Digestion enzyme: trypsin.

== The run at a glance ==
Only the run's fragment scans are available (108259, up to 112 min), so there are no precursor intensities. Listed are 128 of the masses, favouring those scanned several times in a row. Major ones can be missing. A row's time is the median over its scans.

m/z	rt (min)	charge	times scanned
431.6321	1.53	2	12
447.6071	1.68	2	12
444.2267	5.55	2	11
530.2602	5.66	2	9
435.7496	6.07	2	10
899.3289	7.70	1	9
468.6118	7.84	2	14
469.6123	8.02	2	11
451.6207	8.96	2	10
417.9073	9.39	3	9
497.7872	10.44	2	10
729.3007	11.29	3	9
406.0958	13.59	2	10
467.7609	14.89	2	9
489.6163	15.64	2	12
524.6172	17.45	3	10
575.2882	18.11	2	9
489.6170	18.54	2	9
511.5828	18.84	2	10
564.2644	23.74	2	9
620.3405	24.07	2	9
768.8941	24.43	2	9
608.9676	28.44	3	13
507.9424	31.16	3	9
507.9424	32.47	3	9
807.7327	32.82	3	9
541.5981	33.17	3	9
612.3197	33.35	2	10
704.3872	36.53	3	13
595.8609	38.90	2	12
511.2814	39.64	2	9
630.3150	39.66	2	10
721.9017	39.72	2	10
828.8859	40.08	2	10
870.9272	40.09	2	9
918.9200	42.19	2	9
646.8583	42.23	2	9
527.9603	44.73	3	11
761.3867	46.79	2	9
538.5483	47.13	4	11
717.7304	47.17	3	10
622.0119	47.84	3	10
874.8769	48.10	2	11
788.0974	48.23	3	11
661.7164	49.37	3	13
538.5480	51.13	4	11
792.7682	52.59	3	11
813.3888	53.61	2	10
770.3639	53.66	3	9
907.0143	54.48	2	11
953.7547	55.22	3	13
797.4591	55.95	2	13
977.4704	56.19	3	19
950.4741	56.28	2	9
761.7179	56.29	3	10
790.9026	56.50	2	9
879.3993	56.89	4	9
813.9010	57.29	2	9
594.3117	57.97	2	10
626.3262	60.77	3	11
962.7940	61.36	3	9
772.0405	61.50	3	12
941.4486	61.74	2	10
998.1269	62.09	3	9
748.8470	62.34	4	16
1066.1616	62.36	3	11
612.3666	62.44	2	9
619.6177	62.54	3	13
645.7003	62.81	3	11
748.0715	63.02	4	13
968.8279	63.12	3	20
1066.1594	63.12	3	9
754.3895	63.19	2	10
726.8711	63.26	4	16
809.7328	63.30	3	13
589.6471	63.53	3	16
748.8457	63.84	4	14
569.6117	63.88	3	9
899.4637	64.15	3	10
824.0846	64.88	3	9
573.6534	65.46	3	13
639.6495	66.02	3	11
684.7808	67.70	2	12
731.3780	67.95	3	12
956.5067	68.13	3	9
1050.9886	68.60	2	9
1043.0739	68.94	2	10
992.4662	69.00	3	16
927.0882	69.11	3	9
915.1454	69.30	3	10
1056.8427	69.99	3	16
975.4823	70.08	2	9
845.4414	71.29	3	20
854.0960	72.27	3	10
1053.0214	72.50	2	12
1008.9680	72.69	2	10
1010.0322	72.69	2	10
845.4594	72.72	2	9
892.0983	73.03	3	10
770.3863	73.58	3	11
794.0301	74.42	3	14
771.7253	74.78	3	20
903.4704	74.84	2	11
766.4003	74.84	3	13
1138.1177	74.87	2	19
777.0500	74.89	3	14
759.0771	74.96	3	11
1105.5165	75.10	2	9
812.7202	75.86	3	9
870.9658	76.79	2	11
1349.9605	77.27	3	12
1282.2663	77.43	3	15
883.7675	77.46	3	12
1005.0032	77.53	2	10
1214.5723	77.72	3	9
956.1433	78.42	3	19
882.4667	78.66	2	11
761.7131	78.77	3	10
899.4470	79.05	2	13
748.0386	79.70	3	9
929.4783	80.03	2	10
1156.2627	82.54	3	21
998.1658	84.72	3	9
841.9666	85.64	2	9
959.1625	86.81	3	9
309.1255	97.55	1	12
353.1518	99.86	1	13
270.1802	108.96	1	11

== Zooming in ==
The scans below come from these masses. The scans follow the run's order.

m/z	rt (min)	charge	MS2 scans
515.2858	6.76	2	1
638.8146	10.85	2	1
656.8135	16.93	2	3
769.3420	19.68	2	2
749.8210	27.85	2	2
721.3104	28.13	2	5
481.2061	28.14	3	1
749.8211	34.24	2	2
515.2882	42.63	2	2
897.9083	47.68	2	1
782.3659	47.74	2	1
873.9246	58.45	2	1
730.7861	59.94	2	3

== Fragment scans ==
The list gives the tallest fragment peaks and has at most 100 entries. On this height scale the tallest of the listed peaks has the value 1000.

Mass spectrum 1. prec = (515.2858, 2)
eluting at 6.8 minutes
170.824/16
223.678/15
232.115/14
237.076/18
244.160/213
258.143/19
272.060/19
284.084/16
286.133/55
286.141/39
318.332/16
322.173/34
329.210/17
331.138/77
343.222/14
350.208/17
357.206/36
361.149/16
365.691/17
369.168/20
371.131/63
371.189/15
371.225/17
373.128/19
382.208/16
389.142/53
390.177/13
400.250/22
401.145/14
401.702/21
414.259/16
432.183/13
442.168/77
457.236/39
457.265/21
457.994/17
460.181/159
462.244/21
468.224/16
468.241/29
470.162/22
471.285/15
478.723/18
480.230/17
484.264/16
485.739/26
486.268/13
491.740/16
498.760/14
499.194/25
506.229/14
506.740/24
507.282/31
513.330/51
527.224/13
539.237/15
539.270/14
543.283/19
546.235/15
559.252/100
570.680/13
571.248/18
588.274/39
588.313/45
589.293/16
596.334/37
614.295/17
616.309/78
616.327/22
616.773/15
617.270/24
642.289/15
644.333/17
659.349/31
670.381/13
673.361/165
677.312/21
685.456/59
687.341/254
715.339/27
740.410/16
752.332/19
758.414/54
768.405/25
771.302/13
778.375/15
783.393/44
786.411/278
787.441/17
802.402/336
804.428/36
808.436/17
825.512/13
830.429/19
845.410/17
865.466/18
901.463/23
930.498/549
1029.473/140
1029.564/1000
Fragment assignments: 244.160 is y2 | 329.210 is a3 | 331.138 is int(C(cam)VA) | 357.206 is b3 | 371.131 is int(EC(cam)V-H2O) | 389.142 is int(EC(cam)V) | 401.702 is y7^2 | 414.259 is y4 | 457.236 is y8-NH3^2 | 460.181 is int(EC(cam)VA) | 513.330 is y5 | 588.313 is a5 | 616.309 is b5 | 659.349 is a6 | 673.361 is y6 | 687.341 is b6 | 758.414 is a7 | 768.405 is b7-H2O | 786.411 is b7 | 802.402 is y7 | 930.498 is y8 | 1029.564 is prec
Top hit: VKEC(cam)VAVPK [very high]

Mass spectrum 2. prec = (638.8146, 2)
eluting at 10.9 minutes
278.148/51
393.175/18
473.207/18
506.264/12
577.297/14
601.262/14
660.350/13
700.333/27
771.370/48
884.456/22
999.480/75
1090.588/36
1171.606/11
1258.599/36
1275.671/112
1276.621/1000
Fragment assignments: 278.148 is y2 | 393.175 is y3 | 473.207 is b4 | 506.264 is y4 | 577.297 is y5 | 601.262 is b5 | 700.333 is b6 | 771.370 is b7 | 884.456 is b8 | 999.480 is b9 | 1276.621 is prec
Top hit: SRNDQVALDMK [very high]

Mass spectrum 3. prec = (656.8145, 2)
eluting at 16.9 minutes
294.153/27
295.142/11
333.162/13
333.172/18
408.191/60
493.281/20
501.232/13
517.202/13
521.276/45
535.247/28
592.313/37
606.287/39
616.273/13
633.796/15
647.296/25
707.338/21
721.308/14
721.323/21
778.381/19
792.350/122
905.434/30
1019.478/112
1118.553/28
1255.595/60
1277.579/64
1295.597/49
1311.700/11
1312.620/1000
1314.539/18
Fragment assignments: 294.153 is b3 | 333.172 is y3 | 408.191 is b4 | 493.281 is a5 | 501.232 is y10-H2O^2 | 521.276 is b5 | 535.247 is y5 | 592.313 is b6 | 606.287 is y6 | 707.338 is b7 | 721.323 is y7 | 778.381 is b8 | 792.350 is y8 | 905.434 is y9 | 1019.478 is y10 | 1118.553 is y11 | 1255.595 is y12 | 1312.620 is prec
Top hit: GHVNIADAMAGEK [very high]

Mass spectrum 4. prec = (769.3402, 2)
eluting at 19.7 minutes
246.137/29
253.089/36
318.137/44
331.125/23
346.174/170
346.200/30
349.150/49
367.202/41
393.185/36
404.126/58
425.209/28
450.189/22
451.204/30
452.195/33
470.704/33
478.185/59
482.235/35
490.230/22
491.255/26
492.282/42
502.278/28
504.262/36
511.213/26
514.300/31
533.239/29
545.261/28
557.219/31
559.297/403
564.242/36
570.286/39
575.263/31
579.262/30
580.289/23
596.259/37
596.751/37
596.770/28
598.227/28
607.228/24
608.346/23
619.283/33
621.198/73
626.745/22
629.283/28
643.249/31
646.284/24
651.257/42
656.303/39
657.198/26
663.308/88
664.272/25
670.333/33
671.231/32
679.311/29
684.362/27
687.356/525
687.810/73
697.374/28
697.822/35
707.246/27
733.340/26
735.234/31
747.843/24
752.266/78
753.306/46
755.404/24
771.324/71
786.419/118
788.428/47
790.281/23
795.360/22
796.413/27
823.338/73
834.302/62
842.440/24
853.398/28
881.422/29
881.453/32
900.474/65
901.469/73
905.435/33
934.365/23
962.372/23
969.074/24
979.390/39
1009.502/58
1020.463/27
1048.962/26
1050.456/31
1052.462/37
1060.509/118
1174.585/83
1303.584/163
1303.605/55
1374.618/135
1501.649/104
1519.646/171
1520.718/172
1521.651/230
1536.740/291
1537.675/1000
Fragment assignments: 346.174 is y3 | 349.150 is b3 | 478.185 is b4 | 502.278 is y4 | 559.297 is y5 | 596.770 is b10^2 | 621.198 is b5-NH3 | 670.333 is y6-NH3 | 679.311 is y12-NH3^2 | 687.356 is y6 | 687.810 is y12^2 | 735.234 is b6-NH3 | 752.266 is b6 | 786.419 is y7 | 834.302 is b7-NH3 | 900.474 is y8 | 901.469 is y8 13C | 962.372 is b8-NH3 | 979.390 is b8 | 1060.509 is y9 | 1303.584 is y11 | 1374.618 is y12 | 1537.675 is prec
Top hit: YANEC(cam)NVQGRPMV [very high]

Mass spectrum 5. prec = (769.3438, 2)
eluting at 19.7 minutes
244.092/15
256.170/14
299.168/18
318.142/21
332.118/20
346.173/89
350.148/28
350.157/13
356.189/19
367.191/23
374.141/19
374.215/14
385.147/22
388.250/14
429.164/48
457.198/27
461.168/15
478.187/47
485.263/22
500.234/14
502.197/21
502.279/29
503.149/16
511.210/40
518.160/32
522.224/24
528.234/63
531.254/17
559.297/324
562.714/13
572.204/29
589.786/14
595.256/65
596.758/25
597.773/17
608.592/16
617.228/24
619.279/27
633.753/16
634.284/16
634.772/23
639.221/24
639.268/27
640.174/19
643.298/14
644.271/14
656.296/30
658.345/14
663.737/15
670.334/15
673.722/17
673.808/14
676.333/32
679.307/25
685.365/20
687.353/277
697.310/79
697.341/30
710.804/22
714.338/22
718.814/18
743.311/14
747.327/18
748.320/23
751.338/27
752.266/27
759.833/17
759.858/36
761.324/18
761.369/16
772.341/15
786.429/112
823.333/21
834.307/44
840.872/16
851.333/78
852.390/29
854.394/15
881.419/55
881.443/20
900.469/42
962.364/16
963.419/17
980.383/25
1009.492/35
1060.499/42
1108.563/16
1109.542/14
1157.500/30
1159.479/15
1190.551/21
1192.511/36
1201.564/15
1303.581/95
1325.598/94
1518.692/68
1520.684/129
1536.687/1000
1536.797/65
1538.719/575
The same precursor as scan 4 and at about the same time. Recurring here: that scan's y3, y4, y5, y6, y7, y8, y9 and y11.
Fragment assignments: 332.118 is b3-NH3 | 346.173 is y3 | 461.168 is b4-NH3 | 478.187 is b4 | 502.279 is y4 | 518.160 is int(NEC(cam)N) | 559.297 is y5 | 596.758 is b10^2 | 643.298 is y11-H2O^2 | 670.334 is y6-NH3 | 679.307 is y12-NH3^2 | 687.353 is y6 | 710.804 is b12^2 | 752.266 is b6 | 786.429 is y7 | 823.333 is a7 | 834.307 is b7-NH3 | 851.333 is b7 | 900.469 is y8 | 962.364 is b8-NH3 | 1060.499 is y9 | 1192.511 is b10 | 1303.581 is y11
Top hit: YANEC(cam)NVQGRPMV [very high]

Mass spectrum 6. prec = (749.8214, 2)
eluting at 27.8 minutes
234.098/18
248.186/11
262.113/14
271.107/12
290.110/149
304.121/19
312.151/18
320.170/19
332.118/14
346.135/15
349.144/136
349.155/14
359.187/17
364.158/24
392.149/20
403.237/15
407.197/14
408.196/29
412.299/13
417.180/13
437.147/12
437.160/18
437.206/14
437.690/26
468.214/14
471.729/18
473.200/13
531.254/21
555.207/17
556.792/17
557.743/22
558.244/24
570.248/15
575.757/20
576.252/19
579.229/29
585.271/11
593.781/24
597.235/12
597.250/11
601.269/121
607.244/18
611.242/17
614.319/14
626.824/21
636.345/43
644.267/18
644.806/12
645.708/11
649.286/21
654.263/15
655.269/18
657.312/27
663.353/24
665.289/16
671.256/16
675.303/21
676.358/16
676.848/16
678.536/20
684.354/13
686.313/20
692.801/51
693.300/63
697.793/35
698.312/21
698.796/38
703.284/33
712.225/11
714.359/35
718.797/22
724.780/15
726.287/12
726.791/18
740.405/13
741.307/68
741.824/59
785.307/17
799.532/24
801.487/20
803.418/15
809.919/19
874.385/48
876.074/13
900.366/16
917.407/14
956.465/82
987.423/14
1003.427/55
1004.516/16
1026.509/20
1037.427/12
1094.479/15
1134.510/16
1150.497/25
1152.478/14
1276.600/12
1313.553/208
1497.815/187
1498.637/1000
Fragment assignments: 332.118 is b3-NH3 | 349.155 is b3 | 407.197 is y3 | 437.690 is y6^2 | 575.757 is y8^2 | 601.269 is y4 | 607.244 is b5-H2O | 611.242 is b9^2 | 692.801 is y10^2 | 693.300 is y10^2 13C | 714.359 is y5 | 741.307 is prec-NH3^2 | 785.307 is b6 | 874.385 is y6 | 1003.427 is y7 | 1150.497 is y8 | 1313.553 is y9 | 1498.637 is prec
Top hit: NAYFEC(cam)IH(cam)EMK [moderate]

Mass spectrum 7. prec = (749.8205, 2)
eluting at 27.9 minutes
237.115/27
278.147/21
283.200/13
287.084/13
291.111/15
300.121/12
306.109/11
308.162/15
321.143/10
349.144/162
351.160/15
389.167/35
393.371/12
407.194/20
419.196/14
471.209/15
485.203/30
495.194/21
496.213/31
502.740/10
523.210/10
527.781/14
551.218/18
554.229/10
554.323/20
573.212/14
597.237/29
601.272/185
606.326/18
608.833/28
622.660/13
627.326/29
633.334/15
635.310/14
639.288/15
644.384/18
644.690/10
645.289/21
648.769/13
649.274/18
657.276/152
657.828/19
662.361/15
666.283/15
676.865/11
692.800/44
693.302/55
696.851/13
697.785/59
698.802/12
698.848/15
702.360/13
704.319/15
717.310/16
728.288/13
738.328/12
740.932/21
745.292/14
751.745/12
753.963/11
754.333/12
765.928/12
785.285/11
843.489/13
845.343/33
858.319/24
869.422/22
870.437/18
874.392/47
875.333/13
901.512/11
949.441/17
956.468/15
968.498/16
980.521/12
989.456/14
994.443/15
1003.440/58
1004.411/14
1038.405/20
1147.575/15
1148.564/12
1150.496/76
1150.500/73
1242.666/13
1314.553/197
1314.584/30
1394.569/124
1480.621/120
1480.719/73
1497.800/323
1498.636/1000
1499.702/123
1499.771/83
Fragment assignments: 278.147 is y2 | 349.144 is b3 | 407.194 is y3 | 496.213 is b4 | 601.272 is y4 | 648.769 is y9-NH3^2 | 649.274 is y9-NH3^2 13C | 657.276 is y9^2 | 692.800 is y10^2 | 693.302 is y10^2 13C | 785.285 is b6 | 874.392 is y6 | 1003.440 is y7 | 1150.500 is y8 | 1498.636 is prec
Top hit: NAYFEC(cam)IH(cam)EMK [moderate]

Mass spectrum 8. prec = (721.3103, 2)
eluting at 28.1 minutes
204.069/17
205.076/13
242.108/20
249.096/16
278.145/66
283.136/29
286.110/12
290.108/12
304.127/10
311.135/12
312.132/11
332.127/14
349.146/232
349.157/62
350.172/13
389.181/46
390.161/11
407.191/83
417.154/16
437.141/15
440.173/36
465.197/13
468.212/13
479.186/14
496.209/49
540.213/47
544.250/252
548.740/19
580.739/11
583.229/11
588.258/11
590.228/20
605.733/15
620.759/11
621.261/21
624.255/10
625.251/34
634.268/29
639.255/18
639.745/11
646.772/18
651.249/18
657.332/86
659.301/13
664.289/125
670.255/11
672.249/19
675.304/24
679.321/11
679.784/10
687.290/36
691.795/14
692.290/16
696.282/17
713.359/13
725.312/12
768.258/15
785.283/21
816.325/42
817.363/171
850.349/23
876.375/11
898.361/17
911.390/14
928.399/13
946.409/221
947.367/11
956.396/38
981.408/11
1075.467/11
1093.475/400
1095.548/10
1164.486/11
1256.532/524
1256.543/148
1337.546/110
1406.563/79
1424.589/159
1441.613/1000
Fragment assignments: 311.135 is int(YF) | 332.127 is b3-NH3 | 349.146 is b3 | 389.181 is y3-H2O | 390.161 is y3-NH3 | 407.191 is y3 | 437.141 is int(FEC(cam)) | 465.197 is y7-NH3^2 | 479.186 is b4-NH3 | 496.209 is b4 | 544.250 is y4 | 625.251 is b5 | 639.255 is b10-H2O^2 | 639.745 is b10-NH3^2 | 657.332 is y5 | 664.289 is y10^2 | 768.258 is b6-NH3 | 785.283 is b6 | 817.363 is y6 | 898.361 is b7 | 928.399 is y7-H2O | 946.409 is y7 | 1075.467 is y8-H2O | 1093.475 is y8 | 1164.486 is b9 | 1256.543 is y9 | 1441.613 is prec
Top hit: NAYFEC(cam)IHEMK [very high]

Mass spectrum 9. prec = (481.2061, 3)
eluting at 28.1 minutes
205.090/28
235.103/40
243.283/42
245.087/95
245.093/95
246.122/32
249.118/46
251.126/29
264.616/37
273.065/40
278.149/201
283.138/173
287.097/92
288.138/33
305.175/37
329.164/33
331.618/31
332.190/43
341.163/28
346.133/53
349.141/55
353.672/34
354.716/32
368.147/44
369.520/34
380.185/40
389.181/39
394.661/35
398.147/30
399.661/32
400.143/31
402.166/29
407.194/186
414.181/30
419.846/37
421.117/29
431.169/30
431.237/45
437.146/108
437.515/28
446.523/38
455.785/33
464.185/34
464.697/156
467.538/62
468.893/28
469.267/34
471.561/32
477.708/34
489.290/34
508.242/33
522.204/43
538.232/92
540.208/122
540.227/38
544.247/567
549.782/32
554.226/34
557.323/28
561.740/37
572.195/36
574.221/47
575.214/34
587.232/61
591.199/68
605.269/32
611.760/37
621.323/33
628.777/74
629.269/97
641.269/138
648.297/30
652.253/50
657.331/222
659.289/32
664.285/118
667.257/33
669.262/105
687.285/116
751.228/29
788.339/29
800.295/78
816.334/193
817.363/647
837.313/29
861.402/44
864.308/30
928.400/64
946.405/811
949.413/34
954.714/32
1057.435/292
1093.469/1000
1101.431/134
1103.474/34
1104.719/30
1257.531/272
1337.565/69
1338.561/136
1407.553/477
The same neutral mass as scan 8, in a different charge state and at about the same time. The peaks in common include that scan's b3, y3, y4, y5, y6, y7, y8 and y10^2.
Fragment assignments: 278.149 is y2 | 329.164 is y5^2 | 349.141 is b3 | 389.181 is y3-H2O | 398.147 is int(HEM) | 407.194 is y3 | 437.146 is int(FEC(cam)) | 464.697 is y7-H2O^2 | 538.232 is y8-H2O^2 | 544.247 is y4 | 574.221 is b9-NH3^2 | 628.777 is y9^2 | 657.331 is y5 | 664.285 is y10^2 | 817.363 is y6 | 928.400 is y7-H2O | 946.405 is y7 | 1093.469 is y8
Top hit: NAYFEC(cam)IHEMK [very high]

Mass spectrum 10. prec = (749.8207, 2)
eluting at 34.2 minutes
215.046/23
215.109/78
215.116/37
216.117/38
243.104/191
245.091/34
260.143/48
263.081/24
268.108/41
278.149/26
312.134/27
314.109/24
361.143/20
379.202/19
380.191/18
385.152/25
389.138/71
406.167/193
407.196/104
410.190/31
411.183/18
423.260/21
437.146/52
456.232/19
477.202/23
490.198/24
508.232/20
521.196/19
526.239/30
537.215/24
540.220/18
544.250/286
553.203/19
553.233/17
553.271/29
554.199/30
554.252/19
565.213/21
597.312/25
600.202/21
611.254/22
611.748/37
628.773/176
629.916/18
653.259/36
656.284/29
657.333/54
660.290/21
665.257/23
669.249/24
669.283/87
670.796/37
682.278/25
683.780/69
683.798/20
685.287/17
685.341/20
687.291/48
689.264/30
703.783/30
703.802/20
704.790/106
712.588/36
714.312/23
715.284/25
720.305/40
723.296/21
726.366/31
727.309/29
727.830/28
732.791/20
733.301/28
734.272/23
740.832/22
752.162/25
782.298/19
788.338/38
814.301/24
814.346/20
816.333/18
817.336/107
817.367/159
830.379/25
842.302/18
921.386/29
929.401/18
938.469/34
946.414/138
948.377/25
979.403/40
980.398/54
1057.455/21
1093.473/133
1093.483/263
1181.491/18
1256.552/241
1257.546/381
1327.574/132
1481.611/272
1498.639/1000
Against scan 8, this peptide measures about 57.02 Da heavier. The peaks in common include scan 8's y3, y4, y5, y6, y7, y8 and y9. Shifted by that mass: that scan's b3 to 406.167, b4 to 553.233, b5 to 682.278, b6 to 842.302.
Fragment assignments: 215.116 is a2 | 260.143 is y2-H2O | 278.149 is y2 | 380.191 is int(IHE) | 389.138 is b3-NH3 | 406.167 is b3 | 407.196 is y3 | 437.146 is int(FEC(cam)) | 526.239 is y4-H2O | 540.220 is int(EC(cam)IH) | 544.250 is y4 | 553.233 is b4 | 611.254 is b9^2 | 628.773 is y9^2 | 657.333 is y5 | 665.257 is b5-NH3 | 682.278 is b5 | 740.832 is prec-H2O^2 | 817.367 is y6 | 842.302 is b6 | 929.401 is y7-NH3 | 946.414 is y7 | 1093.483 is y8 | 1256.552 is y9 | 1327.574 is y10 | 1498.639 is prec
Top hit: (cam)-NAYFEC(cam)IHEMK [high]

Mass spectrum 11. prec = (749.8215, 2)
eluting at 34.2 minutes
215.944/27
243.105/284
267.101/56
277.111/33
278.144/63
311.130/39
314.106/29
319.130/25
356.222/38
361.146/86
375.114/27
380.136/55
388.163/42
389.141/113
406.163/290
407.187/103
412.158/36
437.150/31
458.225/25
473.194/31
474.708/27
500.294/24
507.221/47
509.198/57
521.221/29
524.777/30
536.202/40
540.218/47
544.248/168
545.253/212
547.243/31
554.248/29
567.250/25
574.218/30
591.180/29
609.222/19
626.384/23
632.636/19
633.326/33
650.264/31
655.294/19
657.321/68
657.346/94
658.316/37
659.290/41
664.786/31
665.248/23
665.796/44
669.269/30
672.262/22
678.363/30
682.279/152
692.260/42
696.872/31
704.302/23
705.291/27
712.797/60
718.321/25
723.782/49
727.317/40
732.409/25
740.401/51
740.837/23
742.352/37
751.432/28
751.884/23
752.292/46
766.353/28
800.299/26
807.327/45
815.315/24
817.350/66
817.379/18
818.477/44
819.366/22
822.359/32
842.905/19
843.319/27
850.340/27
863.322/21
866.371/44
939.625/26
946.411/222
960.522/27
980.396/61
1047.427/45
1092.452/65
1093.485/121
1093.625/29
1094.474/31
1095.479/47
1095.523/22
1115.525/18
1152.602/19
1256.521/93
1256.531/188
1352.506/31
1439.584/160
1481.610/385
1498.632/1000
The same precursor as scan 10 and at about the same time. Shared peaks include that scan's b5, y4, y5, y6, y7, y8 and y9.
Fragment assignments: 243.105 is b2 | 388.163 is b3-H2O | 389.141 is b3-NH3 | 437.150 is int(FEC(cam)) | 540.218 is int(EC(cam)IH) | 544.248 is y4 | 547.243 is y8^2 | 655.294 is y10-H2O^2 | 657.346 is y5 | 665.248 is b5-NH3 | 682.279 is b5 | 817.379 is y6 | 946.411 is y7 | 1092.452 is b8 | 1093.485 is y8 | 1256.531 is y9 | 1498.632 is prec
Top hit: (cam)-NAYFEC(cam)IHEMK [low]

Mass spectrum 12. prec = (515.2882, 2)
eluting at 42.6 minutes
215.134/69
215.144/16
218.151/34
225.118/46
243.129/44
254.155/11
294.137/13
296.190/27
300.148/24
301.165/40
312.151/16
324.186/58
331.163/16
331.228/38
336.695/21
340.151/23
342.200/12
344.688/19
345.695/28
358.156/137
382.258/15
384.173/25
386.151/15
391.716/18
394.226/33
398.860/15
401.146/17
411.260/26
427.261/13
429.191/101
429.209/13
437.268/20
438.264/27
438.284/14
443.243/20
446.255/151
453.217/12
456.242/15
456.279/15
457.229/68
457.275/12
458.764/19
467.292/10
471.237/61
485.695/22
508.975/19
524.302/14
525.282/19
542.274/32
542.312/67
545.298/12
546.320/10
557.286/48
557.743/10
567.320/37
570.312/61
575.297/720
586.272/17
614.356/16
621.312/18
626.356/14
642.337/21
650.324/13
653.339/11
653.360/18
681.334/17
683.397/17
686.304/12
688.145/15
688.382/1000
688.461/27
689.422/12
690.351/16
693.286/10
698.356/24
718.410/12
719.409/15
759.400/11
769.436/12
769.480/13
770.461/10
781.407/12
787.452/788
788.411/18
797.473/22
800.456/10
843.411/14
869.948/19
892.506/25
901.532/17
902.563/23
Fragment assignments: 215.134 is a2 | 218.151 is y2 | 225.118 is b2-H2O | 243.129 is b2 | 324.186 is b3-H2O | 331.228 is y3 | 342.200 is b3 | 344.688 is y6^2 | 358.156 is int(LED) | 394.226 is y7^2 | 429.191 is int(EDIA) | 437.268 is b4-H2O | 446.255 is y4 | 457.229 is int(VLED) | 557.286 is y5-H2O | 575.297 is y5 | 681.334 is b6-H2O | 688.382 is y6 | 769.436 is y7-H2O | 787.452 is y7
Top hit: EIVLEDIAK [high]

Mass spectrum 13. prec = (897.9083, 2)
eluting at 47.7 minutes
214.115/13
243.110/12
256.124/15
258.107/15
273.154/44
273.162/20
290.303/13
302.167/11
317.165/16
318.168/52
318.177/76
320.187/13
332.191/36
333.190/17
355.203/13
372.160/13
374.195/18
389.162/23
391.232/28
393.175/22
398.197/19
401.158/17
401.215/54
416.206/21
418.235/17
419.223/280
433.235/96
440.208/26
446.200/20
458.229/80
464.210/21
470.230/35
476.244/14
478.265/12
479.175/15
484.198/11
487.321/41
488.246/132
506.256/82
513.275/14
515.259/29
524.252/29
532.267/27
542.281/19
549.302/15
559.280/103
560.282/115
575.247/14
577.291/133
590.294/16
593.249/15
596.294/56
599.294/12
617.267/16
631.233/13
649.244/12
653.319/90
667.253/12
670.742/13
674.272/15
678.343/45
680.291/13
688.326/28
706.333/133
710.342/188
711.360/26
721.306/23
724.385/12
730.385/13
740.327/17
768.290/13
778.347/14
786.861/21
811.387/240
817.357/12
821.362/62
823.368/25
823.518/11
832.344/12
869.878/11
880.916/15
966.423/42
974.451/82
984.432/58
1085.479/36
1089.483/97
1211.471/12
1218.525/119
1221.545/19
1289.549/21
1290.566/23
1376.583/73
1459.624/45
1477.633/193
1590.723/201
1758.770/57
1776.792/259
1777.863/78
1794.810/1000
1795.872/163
Fragment assignments: 302.167 is int(LTS) | 318.177 is b3 | 332.191 is y3 | 389.162 is int(TSAE) | 391.232 is a4 | 401.215 is b4-H2O | 416.206 is y4-NH3 | 419.223 is b4 | 433.235 is y4 | 478.265 is a5 | 479.175 is int(AEDY) | 488.246 is b5-H2O | 506.256 is b5 | 549.302 is a6 | 559.280 is b6-H2O | 577.291 is b6 | 596.294 is y5 | 653.319 is y6 | 678.343 is a7 | 680.291 is y13-NH3^2 | 688.326 is b7-H2O | 706.333 is b7 | 710.342 is y7 | 786.861 is y15-H2O^2 | 811.387 is y8 | 821.362 is b8 | 966.423 is b9-H2O | 974.451 is y9 | 984.432 is b9 | 1085.479 is b10 | 1089.483 is y10 | 1218.525 is y11 | 1289.549 is y12 | 1376.583 is y13 | 1459.624 is y14-H2O | 1477.633 is y14 | 1590.723 is y15 | 1794.810 is prec
Top hit: GFLTSAEDYTGGYTGQK [very high]

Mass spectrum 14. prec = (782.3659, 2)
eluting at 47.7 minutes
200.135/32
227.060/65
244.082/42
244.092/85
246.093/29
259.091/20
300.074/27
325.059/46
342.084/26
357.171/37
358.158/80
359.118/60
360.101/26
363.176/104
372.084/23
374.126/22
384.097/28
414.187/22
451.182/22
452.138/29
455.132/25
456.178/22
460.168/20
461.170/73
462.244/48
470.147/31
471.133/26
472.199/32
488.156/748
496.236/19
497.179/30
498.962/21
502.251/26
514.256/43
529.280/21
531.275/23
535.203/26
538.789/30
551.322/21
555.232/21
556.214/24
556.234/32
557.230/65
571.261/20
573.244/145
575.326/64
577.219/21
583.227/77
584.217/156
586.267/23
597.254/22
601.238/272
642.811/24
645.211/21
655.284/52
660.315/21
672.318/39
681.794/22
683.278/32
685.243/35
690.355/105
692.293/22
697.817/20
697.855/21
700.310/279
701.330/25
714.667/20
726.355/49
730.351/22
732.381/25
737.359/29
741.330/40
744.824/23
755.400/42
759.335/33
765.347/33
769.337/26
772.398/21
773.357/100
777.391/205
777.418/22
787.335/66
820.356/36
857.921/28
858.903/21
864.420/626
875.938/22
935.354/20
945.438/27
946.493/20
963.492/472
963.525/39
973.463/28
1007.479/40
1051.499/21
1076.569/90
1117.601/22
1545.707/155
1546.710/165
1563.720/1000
Fragment assignments: 244.092 is b2 | 342.084 is b3-NH3 | 358.158 is int(DEI) | 359.118 is b3 | 363.176 is y3 | 460.168 is a4 | 462.244 is y4 | 470.147 is b4-H2O | 471.133 is b4-NH3 | 488.156 is b4 | 538.789 is y10^2 | 573.244 is a5 | 575.326 is y5 | 583.227 is b5-H2O | 584.217 is b5-NH3 | 601.238 is b5 | 672.318 is a6 | 683.278 is b6-NH3 | 690.355 is y6 | 700.310 is b6 | 769.337 is b7-H2O | 773.357 is prec-H2O^2 | 777.391 is y7 | 787.335 is b7 | 864.420 is y8 | 963.492 is y9 | 1076.569 is y10 | 1563.720 is prec
Top hit: NEDEIVSSDIVGMR [very high]

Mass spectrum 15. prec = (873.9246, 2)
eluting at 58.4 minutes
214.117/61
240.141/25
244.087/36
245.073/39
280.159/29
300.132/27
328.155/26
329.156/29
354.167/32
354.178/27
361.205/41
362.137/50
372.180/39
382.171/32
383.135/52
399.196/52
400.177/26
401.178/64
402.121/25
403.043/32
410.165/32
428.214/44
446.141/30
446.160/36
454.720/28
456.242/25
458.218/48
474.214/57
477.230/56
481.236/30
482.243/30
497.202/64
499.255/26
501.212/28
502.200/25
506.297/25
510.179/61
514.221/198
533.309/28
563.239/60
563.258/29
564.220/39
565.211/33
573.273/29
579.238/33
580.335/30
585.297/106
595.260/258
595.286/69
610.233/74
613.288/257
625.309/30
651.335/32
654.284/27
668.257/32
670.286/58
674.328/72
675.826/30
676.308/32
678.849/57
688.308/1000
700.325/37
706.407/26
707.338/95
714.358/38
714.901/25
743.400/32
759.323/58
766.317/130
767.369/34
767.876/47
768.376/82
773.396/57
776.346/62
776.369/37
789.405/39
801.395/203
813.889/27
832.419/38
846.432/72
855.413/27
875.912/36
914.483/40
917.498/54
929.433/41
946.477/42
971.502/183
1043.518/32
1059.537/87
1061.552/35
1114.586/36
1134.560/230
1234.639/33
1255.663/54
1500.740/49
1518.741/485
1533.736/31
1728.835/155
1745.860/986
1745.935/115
Fragment assignments: 214.117 is b2 | 328.155 is b4 | 361.205 is y3 | 382.171 is b5-NH3 | 399.196 is b5 | 458.218 is y4-H2O | 514.221 is b6 | 585.297 is a7 | 595.286 is b7-H2O | 613.288 is b7 | 688.308 is y6 | 759.323 is b8-NH3 | 767.369 is y15^2 | 767.876 is y15^2 13C | 768.376 is y15^2 13C2 | 776.346 is b8 | 801.395 is y7 | 914.483 is y8 | 929.433 is b10-NH3 | 971.502 is y9 | 1059.537 is b11 | 1134.560 is y10 | 1533.736 is y15
Top hit: NVGGADVYGLLPDDDVK [very high]

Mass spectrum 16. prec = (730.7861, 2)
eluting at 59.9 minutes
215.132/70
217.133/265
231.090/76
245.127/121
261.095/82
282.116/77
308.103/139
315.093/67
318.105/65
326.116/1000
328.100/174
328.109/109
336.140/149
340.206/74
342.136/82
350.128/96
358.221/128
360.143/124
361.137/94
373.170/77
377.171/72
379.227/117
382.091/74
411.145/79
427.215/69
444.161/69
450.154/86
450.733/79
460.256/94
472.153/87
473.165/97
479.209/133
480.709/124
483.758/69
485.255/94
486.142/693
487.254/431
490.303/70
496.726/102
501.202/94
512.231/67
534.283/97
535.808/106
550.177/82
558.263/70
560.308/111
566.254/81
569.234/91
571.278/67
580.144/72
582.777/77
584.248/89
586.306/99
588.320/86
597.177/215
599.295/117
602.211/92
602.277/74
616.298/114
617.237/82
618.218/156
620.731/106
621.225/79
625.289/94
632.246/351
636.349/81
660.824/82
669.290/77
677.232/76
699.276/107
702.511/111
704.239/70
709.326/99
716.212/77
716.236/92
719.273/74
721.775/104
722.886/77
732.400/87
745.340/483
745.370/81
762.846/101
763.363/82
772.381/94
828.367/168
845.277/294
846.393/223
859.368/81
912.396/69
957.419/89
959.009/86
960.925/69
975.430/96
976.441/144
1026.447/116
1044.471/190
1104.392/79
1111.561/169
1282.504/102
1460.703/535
Fragment assignments: 217.133 is a2 | 308.103 is y2-H2O | 326.116 is y2 | 340.206 is b3-H2O | 485.255 is int(LLEE) | 486.142 is y3 | 487.254 is b4 | 597.177 is y4-H2O | 616.298 is b5 | 716.236 is y5 | 721.775 is prec-H2O^2 | 745.340 is b6 | 845.277 is y6 | 846.393 is b7 | 957.419 is b8-H2O | 975.430 is b8
Top hit: MLLEEETEC(cam)FC(cam) [very high]

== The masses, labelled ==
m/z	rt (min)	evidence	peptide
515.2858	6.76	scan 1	VKEC(cam)VAVPK
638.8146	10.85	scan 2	SRNDQVALDMK
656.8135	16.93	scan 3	GHVNIADAMAGEK
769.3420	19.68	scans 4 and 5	YANEC(cam)NVQGRPMV
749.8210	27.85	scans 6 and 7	NAYFEC(cam)IH(cam)EMK (uncertain)
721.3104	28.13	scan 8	NAYFEC(cam)IHEMK
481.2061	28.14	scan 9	NAYFEC(cam)IHEMK
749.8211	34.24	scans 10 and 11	(cam)-NAYFEC(cam)IHEMK
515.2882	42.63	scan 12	EIVLEDIAK
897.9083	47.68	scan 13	GFLTSAEDYTGGYTGQK
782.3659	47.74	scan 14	NEDEIVSSDIVGMR
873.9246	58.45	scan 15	NVGGADVYGLLPDDDVK
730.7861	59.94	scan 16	MLLEEETEC(cam)FC(cam)